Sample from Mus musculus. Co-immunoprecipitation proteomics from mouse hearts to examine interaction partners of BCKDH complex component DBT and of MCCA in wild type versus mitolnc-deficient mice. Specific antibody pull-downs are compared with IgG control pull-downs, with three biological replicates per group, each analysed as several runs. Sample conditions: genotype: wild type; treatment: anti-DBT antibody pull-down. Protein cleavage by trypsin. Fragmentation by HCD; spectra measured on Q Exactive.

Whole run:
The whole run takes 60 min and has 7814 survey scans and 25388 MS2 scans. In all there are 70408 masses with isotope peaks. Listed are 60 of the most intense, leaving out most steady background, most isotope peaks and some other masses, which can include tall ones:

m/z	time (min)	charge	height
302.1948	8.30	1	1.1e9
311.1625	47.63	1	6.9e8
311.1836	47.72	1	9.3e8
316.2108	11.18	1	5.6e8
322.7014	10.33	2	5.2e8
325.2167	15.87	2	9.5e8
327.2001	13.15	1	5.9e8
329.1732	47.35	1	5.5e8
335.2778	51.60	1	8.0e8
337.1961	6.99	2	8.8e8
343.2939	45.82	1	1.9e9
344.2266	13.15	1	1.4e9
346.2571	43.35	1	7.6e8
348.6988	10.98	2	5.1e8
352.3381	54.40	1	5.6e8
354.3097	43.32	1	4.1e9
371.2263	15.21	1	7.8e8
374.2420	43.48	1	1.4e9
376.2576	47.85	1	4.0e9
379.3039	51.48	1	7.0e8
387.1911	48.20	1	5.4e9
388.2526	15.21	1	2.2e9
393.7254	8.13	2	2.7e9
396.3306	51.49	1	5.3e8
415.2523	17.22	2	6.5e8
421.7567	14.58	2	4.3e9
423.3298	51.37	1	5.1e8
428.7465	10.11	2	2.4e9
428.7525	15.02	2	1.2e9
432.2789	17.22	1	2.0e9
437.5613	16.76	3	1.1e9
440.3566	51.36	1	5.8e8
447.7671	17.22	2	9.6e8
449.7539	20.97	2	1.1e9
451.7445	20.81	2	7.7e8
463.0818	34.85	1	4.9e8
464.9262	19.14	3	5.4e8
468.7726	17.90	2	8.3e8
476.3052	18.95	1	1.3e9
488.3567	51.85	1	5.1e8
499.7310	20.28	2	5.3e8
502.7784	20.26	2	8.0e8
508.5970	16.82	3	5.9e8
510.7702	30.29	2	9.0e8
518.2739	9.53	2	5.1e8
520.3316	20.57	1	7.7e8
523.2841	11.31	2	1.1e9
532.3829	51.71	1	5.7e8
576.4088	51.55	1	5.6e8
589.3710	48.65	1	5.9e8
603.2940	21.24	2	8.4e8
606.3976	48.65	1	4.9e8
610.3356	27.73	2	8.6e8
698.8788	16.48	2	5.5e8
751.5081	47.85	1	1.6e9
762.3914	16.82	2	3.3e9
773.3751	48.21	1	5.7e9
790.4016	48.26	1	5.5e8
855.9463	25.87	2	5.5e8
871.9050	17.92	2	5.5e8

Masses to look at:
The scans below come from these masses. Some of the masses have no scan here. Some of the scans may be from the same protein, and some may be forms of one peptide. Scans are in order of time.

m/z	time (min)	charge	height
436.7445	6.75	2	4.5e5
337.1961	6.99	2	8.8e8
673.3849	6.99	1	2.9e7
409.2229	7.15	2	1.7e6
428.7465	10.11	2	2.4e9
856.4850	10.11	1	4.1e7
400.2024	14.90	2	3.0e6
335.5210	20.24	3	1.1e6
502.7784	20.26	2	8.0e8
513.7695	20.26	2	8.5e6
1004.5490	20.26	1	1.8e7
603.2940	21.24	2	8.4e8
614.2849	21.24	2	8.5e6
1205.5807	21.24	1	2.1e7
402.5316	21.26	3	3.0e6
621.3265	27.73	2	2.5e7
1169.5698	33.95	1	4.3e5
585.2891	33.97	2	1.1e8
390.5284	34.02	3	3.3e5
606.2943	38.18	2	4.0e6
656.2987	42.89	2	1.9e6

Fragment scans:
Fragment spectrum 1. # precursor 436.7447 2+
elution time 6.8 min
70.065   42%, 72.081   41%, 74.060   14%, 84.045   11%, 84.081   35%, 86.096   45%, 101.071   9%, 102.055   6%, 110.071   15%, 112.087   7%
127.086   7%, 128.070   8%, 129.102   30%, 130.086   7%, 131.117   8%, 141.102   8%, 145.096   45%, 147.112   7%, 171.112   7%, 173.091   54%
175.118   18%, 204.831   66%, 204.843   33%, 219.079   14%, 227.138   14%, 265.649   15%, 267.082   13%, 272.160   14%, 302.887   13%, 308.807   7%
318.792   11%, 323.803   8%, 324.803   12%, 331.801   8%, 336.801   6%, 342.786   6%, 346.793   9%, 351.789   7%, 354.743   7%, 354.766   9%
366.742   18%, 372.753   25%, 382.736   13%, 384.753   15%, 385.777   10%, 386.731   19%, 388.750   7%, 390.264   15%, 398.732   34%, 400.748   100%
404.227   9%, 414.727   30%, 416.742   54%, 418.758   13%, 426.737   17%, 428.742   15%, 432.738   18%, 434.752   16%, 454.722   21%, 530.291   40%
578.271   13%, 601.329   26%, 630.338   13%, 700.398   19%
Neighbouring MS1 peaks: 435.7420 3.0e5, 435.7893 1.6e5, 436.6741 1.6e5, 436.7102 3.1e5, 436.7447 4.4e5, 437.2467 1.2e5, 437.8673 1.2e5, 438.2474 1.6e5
Best candidate: TAVAP(+15.99)IER
Confidence: 50%
Also possible: anything else, probability 50%
Source protein: ADP/ATP translocase 1 (Slc25a4, P48962) (or a close relative), if the peptide is right
Marked peaks: 70.065 = imm P; 72.081 = imm V; 74.060 = a1; 84.045 = imm E-H2O; 86.096 = imm L/I; 102.055 = imm E; 112.087 = imm R-NH3; 145.096 = a2; 173.091 = b2; 175.118 = y1; 265.649 = y4 2+; 272.160 = b3; 530.291 = y4; 601.329 = y5; 700.398 = y6

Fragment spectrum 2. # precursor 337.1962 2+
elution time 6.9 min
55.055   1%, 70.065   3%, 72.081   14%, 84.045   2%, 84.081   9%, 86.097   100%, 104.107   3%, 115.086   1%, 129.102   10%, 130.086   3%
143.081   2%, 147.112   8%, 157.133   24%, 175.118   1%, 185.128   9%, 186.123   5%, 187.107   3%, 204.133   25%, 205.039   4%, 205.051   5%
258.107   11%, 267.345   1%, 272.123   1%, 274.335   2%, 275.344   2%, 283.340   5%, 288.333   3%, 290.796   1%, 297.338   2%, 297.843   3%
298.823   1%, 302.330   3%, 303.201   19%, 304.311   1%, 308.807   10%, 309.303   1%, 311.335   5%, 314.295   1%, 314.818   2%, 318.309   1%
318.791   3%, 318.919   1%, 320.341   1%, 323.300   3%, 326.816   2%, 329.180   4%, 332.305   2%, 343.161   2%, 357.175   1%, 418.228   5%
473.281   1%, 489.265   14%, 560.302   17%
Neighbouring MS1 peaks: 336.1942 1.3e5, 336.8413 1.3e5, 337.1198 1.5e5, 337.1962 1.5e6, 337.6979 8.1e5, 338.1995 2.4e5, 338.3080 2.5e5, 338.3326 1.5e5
Best candidate: LAADVGK
Confidence: 99%
Source protein: ADP/ATP translocase 1 (Slc25a4, P48962) (or a close relative)
Marked peaks: 72.081 = imm V; 84.081 = imm K-NH3; 86.097 = imm L/I; 115.086 = int AA-CO; 129.102 = y1-H2O; 130.086 = y1-NH3; 143.081 = int AA; 147.112 = y1; 157.133 = a2; 185.128 = b2; 186.123 = y2-H2O; 187.107 = y2-NH3; 204.133 = y2; 258.107 = int AAD; 272.123 = int DVG; 303.201 = y3; 343.161 = int ADVG; 357.175 = int AADV; 418.228 = y4; 489.265 = y5; 560.302 = y6

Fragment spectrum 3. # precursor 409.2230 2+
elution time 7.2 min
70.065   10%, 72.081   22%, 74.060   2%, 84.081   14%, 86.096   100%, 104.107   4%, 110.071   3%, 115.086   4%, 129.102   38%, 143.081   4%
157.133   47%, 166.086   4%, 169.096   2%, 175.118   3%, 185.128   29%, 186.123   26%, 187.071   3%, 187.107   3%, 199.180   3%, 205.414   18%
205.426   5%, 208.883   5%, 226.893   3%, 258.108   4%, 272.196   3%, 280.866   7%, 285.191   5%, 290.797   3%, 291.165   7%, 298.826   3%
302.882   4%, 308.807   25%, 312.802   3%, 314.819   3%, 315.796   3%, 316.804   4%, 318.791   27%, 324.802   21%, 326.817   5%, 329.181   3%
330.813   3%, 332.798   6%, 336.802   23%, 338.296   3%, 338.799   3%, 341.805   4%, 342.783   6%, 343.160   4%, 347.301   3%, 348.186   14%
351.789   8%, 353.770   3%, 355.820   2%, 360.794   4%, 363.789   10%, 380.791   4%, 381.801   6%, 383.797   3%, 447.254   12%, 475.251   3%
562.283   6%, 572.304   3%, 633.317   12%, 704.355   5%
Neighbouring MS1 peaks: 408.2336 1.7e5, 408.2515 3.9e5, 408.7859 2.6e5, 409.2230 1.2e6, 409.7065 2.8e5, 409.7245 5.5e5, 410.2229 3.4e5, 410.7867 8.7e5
Relative to scan 2, the neutral mass is about 144.05 Da heavier. Recurring here: that scan's b2. Shifted by that mass: scan 2's y1 to 291.165 (y3 here), y2 to 348.186 (y4 here), y3 to 447.254 (y5 here), y4 to 562.283 (y6 here), y5 to 633.317 (y7 here).
Best candidate: LAADVGKGS
Confidence: 99%
Source protein: ADP/ATP translocase 1 (Slc25a4, P48962)
Marked peaks: 72.081 = imm V; 84.081 = imm K-NH3; 86.096 = imm L/I; 115.086 = int AA-CO; 143.081 = int AA; 157.133 = a2; 166.086 = y4-NH3 2+; 185.128 = b2; 186.123 = int GK; 187.071 = int AD; 258.108 = int AAD; 285.191 = int VGK; 291.165 = y3; 343.160 = int ADVG; 348.186 = y4; 447.254 = y5; 562.283 = y6; 633.317 = y7; 704.355 = y8

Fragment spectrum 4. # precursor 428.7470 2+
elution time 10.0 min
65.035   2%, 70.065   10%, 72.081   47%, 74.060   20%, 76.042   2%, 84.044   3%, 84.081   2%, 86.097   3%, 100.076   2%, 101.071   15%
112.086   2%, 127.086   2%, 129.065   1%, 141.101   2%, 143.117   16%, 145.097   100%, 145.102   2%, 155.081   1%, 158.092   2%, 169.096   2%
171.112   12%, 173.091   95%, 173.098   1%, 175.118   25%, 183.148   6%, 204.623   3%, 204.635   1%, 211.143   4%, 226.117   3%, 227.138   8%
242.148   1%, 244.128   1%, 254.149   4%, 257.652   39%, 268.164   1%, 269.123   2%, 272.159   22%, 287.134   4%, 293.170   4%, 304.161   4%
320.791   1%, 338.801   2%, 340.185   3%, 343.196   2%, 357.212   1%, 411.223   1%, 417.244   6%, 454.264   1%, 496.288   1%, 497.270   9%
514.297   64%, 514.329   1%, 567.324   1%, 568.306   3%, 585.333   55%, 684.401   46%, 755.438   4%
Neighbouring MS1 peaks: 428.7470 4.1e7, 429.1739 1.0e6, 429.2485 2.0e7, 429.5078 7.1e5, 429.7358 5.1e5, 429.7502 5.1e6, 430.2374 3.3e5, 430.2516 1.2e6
Best candidate: TAVAPIER
Confidence: 99%
Source protein: ADP/ATP translocase 1 (Slc25a4, P48962) (or a close relative)
Marked peaks: 70.065 = imm P; 72.081 = imm V; 74.060 = a1; 84.044 = imm E-H2O; 86.097 = imm L/I; 112.086 = imm R-NH3; 141.101 = int AP-CO; 143.117 = int AV-CO; 145.097 = a2; 155.081 = b2-H2O; 158.092 = y1-NH3; 169.096 = int AP; 171.112 = int AV; 173.091 = b2; 175.118 = y1; 183.148 = int PI-CO; 211.143 = int PI; 242.148 = int AVA; 254.149 = b3-H2O; 257.652 = y4 2+; 268.164 = int VAP; 272.159 = b3; 287.134 = y2-NH3; 293.170 = y5 2+; 304.161 = y2; 340.185 = int PIE; 343.196 = b4; 411.223 = int APIE; 417.244 = y3; 496.288 = y4-H2O; 497.270 = y4-NH3; 514.297 = y4; 567.324 = y5-H2O; 568.306 = y5-NH3; 585.333 = y5; 684.401 = y6; 755.438 = y7

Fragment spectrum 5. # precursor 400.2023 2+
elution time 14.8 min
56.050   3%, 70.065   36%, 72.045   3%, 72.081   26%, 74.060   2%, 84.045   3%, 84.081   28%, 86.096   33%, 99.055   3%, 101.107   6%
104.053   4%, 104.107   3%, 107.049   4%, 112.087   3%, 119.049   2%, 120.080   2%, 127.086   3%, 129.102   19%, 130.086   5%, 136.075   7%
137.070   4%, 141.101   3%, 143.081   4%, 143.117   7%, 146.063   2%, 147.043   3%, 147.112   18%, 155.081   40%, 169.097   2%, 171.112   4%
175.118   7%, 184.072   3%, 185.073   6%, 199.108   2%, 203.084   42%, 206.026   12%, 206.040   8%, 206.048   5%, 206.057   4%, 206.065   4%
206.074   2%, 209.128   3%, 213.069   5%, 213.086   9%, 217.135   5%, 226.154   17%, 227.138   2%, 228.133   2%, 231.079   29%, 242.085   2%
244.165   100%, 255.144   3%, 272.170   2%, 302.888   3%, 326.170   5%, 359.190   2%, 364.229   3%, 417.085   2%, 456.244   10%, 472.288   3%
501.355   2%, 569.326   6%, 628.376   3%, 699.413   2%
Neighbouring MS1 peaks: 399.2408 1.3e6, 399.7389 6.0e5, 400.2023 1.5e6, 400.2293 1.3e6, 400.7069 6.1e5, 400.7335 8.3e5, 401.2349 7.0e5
Best candidate: (+26.02)-GM(+15.99)LPDPK
Confidence: 90%
Source protein: ADP/ATP translocase 1 (Slc25a4, P48962) (or a close relative)
Marked peaks: 56.050 = a1; 70.065 = imm P; 84.045 = b1; 84.081 = imm K-NH3; 86.096 = imm L/I; 101.107 = imm K; 104.053 = imm M; 129.102 = y1-H2O; 130.086 = y1-NH3; 147.112 = y1; 203.084 = a2; 213.069 = b2-H2O; 213.086 = int PD; 226.154 = y2-H2O; 227.138 = y2-NH3; 231.079 = b2; 244.165 = y2; 326.170 = int LPD; 359.190 = y3; 456.244 = y4; 569.326 = y5

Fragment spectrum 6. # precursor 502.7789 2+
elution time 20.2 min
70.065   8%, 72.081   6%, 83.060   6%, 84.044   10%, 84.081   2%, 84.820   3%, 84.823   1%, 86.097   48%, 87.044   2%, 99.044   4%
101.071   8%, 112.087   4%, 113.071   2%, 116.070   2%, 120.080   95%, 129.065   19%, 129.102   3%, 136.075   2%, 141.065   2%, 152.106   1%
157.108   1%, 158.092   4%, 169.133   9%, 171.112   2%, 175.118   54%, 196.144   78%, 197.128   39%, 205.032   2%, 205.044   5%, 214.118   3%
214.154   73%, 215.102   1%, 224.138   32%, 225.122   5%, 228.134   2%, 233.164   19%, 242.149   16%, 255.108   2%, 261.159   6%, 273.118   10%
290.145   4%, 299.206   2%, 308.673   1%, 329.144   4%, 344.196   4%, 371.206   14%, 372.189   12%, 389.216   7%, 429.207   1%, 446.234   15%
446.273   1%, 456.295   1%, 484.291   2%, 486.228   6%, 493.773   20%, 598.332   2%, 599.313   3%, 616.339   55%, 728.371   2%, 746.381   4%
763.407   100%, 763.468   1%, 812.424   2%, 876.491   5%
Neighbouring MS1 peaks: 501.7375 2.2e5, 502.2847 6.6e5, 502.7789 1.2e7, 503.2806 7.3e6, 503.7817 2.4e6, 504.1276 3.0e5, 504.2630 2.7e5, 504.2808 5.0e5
Best candidate: QIFLGGVDR
Confidence: 99%
Source protein: ADP/ATP translocase 1 (Slc25a4, P48962)
Marked peaks: 72.081 = imm V; 84.044 = imm Q-NH3; 86.097 = imm L/I; 101.071 = a1; 112.087 = imm R-NH3; 120.080 = imm F; 157.108 = y1-H2O; 158.092 = y1-NH3; 171.112 = int LG; 175.118 = y1; 214.118 = int GGV; 214.154 = a2; 215.102 = int VD; 224.138 = b2-H2O; 225.122 = b2-NH3; 228.134 = int LGG; 233.164 = int IF-CO; 242.149 = b2; 261.159 = int IF; 273.118 = y2-NH3; 290.145 = y2; 308.673 = y6 2+; 329.144 = int GGVD; 371.206 = b3-H2O; 372.189 = b3-NH3; 389.216 = b3; 429.207 = y4-NH3; 446.234 = y4; 484.291 = b4-H2O; 486.228 = y5-NH3; 493.773 = p-H2O 2+; 598.332 = b6-H2O; 599.313 = b6-NH3; 616.339 = b6; 746.381 = y7-NH3; 763.407 = y7; 812.424 = b8-H2O; 876.491 = y8

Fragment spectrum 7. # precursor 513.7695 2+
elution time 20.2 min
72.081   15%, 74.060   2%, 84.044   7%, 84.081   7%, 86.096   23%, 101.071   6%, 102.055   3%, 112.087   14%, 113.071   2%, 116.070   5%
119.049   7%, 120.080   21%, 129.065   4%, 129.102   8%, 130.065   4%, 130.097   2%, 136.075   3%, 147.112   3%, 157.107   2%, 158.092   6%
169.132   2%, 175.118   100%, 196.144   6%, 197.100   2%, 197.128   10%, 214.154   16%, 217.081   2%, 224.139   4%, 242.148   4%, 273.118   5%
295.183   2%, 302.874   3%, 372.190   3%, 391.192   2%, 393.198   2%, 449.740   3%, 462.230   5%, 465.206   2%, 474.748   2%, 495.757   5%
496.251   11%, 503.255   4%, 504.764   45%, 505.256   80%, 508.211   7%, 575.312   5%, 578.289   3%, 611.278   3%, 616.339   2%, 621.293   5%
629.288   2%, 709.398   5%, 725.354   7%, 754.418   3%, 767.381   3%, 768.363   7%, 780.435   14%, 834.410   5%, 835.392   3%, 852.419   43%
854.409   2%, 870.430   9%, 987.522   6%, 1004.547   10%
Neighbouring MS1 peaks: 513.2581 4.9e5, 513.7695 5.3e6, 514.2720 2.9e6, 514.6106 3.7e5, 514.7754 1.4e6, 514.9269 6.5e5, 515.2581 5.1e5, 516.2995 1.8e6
Against scan 6, this peptide measures about 21.98 Da heavier. The peaks in common include scan 6's b2, b6 and y1.
Best candidate: QIFLGGVDR plus a sodium ion in place of a proton (+21.982 Da), site not determined
Confidence: 90%
Source protein: ADP/ATP translocase 1 (Slc25a4, P48962)
Marked peaks: 72.081 = imm V; 84.044 = imm Q-NH3; 86.096 = imm L/I; 101.071 = a1; 112.087 = imm R-NH3; 120.080 = imm F; 157.107 = y1-H2O; 158.092 = y1-NH3; 175.118 = y1; 214.154 = a2; 224.139 = b2-H2O; 242.148 = b2; 372.190 = b3-NH3; 393.198 = y7 2+; 449.740 = y8 2+; 504.764 = p-H2O 2+; 505.256 = p-NH3 2+; 508.211 = y5-NH3; 616.339 = b6; 621.293 = y6-NH3; 767.381 = y7-H2O; 768.363 = y7-NH3; 834.410 = b8-H2O; 835.392 = b8-NH3; 852.419 = b8

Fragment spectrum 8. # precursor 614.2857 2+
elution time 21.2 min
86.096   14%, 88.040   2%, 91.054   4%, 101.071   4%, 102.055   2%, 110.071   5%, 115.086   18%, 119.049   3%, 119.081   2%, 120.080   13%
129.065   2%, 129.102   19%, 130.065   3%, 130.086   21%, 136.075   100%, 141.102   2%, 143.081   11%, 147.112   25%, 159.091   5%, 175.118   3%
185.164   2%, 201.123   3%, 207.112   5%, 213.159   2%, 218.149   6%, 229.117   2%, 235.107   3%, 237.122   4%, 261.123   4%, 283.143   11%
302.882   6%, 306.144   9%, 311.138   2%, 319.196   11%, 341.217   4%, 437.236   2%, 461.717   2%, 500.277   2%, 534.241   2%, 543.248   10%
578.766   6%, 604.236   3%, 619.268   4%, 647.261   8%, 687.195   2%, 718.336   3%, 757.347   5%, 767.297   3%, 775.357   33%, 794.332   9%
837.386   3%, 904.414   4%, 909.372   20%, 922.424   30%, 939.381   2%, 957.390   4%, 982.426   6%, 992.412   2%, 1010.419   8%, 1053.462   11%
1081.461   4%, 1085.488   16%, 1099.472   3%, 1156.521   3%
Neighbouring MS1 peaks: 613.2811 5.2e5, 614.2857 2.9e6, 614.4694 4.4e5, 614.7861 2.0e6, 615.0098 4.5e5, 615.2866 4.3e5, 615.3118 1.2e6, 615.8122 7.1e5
Best candidate: AAYFGVYDTAK with a sodium ion in place of a proton (+21.982 Da); the site is not settled
Confidence: 90%
Source protein: ADP/ATP translocase 1 (Slc25a4, P48962)
Marked peaks: 115.086 = a2; 120.080 = imm F; 129.102 = y1-H2O; 130.086 = y1-NH3; 136.075 = imm Y; 143.081 = b2; 147.112 = y1; 201.123 = y2-NH3; 207.112 = int AY-CO; 218.149 = y2; 235.107 = int AY; 283.143 = int YF-CO; 306.144 = b3; 311.138 = int YF; 319.196 = y3; 461.717 = y8 2+; 534.241 = y9-H2O 2+; 543.248 = y9 2+; 578.766 = y10 2+; 619.268 = y5; 718.336 = y6; 757.347 = y7-H2O; 775.357 = y7; 904.414 = y8-H2O; 909.372 = b8; 922.424 = y8; 982.426 = a9; 992.412 = b9-H2O; 1010.419 = b9; 1053.462 = a10; 1081.461 = b10; 1085.488 = y9; 1156.521 = y10

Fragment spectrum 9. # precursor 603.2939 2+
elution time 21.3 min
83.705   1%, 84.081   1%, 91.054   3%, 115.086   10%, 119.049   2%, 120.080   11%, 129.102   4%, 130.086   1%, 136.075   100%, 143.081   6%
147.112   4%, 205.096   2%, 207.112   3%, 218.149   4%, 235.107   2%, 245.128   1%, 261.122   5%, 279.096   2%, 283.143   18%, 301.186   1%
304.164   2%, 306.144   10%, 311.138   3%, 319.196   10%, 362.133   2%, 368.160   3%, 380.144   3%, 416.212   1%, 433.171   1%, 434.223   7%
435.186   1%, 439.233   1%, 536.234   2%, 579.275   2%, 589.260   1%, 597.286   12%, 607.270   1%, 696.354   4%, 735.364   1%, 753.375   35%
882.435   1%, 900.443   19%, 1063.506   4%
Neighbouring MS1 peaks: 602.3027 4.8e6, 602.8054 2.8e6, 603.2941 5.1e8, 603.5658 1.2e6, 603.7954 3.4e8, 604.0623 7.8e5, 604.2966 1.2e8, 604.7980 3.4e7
Relative to scan 8, the neutral mass is about 21.98 Da lighter. The peaks in common include that scan's b2, b3, y1, y2 and y3. Moved by the same mass: scan 8's y5 to 597.286, y6 to 696.354, y7 to 753.375, y8 to 900.443, y9 to 1063.506.
Best candidate: AAYFGVYDTAK
Confidence: 99%
Source protein: ADP/ATP translocase 1 (Slc25a4, P48962)
Marked peaks: 84.081 = imm K-NH3; 115.086 = a2; 120.080 = imm F; 129.102 = y1-H2O; 130.086 = y1-NH3; 136.075 = imm Y; 143.081 = b2; 147.112 = y1; 205.096 = int FG; 207.112 = int AY-CO; 218.149 = y2; 235.107 = int AY; 279.096 = int YD; 283.143 = int YF-CO; 301.186 = y3-H2O; 304.164 = int FGV; 306.144 = b3; 311.138 = int YF; 319.196 = y3; 362.133 = int YDT-H2O; 368.160 = int YFG; 380.144 = int YDT; 416.212 = y4-H2O; 434.223 = y4; 435.186 = int GVYD; 579.275 = y5-H2O; 597.286 = y5; 696.354 = y6; 735.364 = y7-H2O; 753.375 = y7; 882.435 = y8-H2O; 900.443 = y8; 1063.506 = y9

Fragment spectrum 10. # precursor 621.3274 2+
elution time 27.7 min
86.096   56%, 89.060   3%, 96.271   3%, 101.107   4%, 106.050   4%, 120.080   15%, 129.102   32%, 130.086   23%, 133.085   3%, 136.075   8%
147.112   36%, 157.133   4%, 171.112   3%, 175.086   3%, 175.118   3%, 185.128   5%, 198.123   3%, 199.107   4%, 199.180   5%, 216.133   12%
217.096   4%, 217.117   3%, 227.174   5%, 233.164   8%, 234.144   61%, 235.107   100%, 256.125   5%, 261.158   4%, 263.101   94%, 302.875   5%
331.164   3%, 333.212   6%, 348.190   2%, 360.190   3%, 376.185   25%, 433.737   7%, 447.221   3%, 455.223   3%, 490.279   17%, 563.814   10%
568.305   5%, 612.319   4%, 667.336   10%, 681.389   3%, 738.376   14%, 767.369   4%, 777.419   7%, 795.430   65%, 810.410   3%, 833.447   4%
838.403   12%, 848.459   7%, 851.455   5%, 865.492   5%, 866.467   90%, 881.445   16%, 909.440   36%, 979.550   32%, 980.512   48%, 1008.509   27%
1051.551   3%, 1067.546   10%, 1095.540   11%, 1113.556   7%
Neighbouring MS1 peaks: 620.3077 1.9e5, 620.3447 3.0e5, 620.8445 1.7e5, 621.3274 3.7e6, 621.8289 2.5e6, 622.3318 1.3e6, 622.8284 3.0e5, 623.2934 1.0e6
Best candidate: no reliable match

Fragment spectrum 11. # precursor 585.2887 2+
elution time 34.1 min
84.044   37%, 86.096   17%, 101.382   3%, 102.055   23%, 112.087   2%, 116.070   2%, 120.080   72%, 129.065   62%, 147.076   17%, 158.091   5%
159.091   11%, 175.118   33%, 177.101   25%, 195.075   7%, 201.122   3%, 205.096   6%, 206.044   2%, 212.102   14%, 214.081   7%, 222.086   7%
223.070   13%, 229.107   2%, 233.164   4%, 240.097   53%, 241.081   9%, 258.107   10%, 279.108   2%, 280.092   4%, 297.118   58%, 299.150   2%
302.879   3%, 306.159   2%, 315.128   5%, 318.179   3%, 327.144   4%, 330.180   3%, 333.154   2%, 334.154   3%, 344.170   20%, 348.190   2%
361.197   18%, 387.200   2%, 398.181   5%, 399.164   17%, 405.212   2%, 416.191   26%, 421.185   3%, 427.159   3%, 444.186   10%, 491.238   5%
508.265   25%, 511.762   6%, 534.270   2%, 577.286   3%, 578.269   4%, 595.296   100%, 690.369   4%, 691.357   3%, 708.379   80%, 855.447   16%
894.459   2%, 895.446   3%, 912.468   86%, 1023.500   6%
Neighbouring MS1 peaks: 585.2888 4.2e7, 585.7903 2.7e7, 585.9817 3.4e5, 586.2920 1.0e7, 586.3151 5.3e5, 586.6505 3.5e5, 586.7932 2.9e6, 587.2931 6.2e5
Best candidate: EQGFLSFWR
Confidence: 99%
Source protein: ADP/ATP translocase 1 (Slc25a4, P48962)
Marked peaks: 84.044 = imm E-H2O; 86.096 = imm L/I; 102.055 = a1; 112.087 = imm R-NH3; 120.080 = imm F; 158.091 = y1-NH3; 159.091 = imm W; 175.118 = y1; 177.101 = int GF-CO; 201.122 = int LS; 205.096 = int GF; 240.097 = b2-H2O; 241.081 = b2-NH3; 258.107 = b2; 297.118 = b3-H2O; 306.159 = int FW-CO; 315.128 = b3; 318.179 = int GFL; 330.180 = int FLS-H2O; 333.154 = int QGF; 334.154 = int FW; 344.170 = y2-NH3; 348.190 = int FLS; 361.197 = y2; 405.212 = int GFLS; 421.185 = int SFW; 444.186 = b4-H2O; 491.238 = y3-NH3; 508.265 = y3; 511.762 = y8-H2O 2+; 534.270 = int LSFW; 577.286 = y4-H2O; 578.269 = y4-NH3; 595.296 = y4; 690.369 = y5-H2O; 691.357 = y5-NH3; 708.379 = y5; 855.447 = y6; 894.459 = y7-H2O; 895.446 = y7-NH3; 912.468 = y7; 1023.500 = y8-NH3

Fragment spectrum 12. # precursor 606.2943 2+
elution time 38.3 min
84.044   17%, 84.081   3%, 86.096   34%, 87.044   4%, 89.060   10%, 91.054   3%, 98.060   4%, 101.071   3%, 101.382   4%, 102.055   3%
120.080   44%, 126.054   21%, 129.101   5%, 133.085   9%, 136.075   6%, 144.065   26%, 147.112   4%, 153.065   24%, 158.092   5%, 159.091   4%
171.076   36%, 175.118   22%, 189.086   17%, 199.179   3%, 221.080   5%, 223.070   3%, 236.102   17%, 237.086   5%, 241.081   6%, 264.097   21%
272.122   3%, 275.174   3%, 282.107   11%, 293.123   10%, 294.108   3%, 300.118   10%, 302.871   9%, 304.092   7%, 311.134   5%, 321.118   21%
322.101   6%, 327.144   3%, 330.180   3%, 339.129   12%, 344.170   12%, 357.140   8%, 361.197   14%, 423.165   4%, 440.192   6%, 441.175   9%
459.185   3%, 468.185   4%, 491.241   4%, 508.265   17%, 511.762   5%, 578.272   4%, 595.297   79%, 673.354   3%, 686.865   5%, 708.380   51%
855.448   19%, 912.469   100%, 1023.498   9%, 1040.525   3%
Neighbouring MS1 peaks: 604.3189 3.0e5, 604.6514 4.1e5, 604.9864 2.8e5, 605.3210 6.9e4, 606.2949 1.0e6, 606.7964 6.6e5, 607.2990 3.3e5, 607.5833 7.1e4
Relative to scan 11, the neutral mass is about 42.01 Da heavier. The peaks in common include scan 11's y1, y2, y3, y4, y5, y6 and y7. Moved by the same mass: scan 11's b2 to 300.118, b3 to 357.140.
Best candidate: (+42.01)-EQGFLSFWR
Confidence: 90%
Source protein: ADP/ATP translocase 1 (Slc25a4, P48962)
Marked peaks: 84.044 = imm E-H2O; 86.096 = imm L/I; 101.071 = imm Q; 102.055 = imm E; 120.080 = imm F; 144.065 = a1; 158.092 = y1-NH3; 159.091 = imm W; 175.118 = y1; 272.122 = a2; 282.107 = b2-H2O; 300.118 = b2; 339.129 = b3-H2O; 344.170 = y2-NH3; 357.140 = b3; 361.197 = y2; 491.241 = y3-NH3; 508.265 = y3; 511.762 = y8-H2O 2+; 578.272 = y4-NH3; 595.297 = y4; 708.380 = y5; 855.448 = y6; 912.469 = y7; 1023.498 = y8-NH3; 1040.525 = y8

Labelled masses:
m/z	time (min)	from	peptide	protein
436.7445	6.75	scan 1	TAVAP(+15.99)IER (only a guess)	Slc25a4 (or a close relative), if the peptide is right
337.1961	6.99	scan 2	LAADVGK	Slc25a4 (or a close relative)
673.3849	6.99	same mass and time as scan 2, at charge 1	LAADVGK	Slc25a4 (or a close relative)
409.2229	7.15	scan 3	LAADVGKGS	Slc25a4
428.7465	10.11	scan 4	TAVAPIER	Slc25a4 (or a close relative)
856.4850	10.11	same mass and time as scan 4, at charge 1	TAVAPIER	Slc25a4 (or a close relative)
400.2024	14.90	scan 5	(+26.02)-GM(+15.99)LPDPK	Slc25a4 (or a close relative)
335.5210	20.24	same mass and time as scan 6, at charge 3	QIFLGGVDR	Slc25a4
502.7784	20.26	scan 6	QIFLGGVDR	Slc25a4
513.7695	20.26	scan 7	QIFLGGVDR + a sodium ion in place of a proton (+21.982 Da) (site open)	Slc25a4
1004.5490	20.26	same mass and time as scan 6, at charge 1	QIFLGGVDR	Slc25a4
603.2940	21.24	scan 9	AAYFGVYDTAK	Slc25a4
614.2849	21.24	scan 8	AAYFGVYDTAK with a sodium ion in place of a proton (+21.982 Da) (unlocalised)	Slc25a4
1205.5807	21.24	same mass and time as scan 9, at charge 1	AAYFGVYDTAK	Slc25a4
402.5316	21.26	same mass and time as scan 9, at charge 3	AAYFGVYDTAK	Slc25a4
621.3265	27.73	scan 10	unknown	-
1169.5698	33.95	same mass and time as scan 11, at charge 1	EQGFLSFWR	Slc25a4
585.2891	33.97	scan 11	EQGFLSFWR	Slc25a4
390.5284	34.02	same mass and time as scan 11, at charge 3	EQGFLSFWR	Slc25a4
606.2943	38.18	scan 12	(+42.01)-EQGFLSFWR	Slc25a4
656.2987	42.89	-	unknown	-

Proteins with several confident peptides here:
- Scans 2, 3, 4, 5, 6, 7, 8, 9, 11 and 12: 7 peptides of ADP/ATP translocase 1 (Slc25a4, P48962). These scans cover residues 24-31, 64-72, 97-105, 141-149 and 189-206 of its 298 residues. 3 of the peptides could also come from a close relative. Scan 1 may belong here too.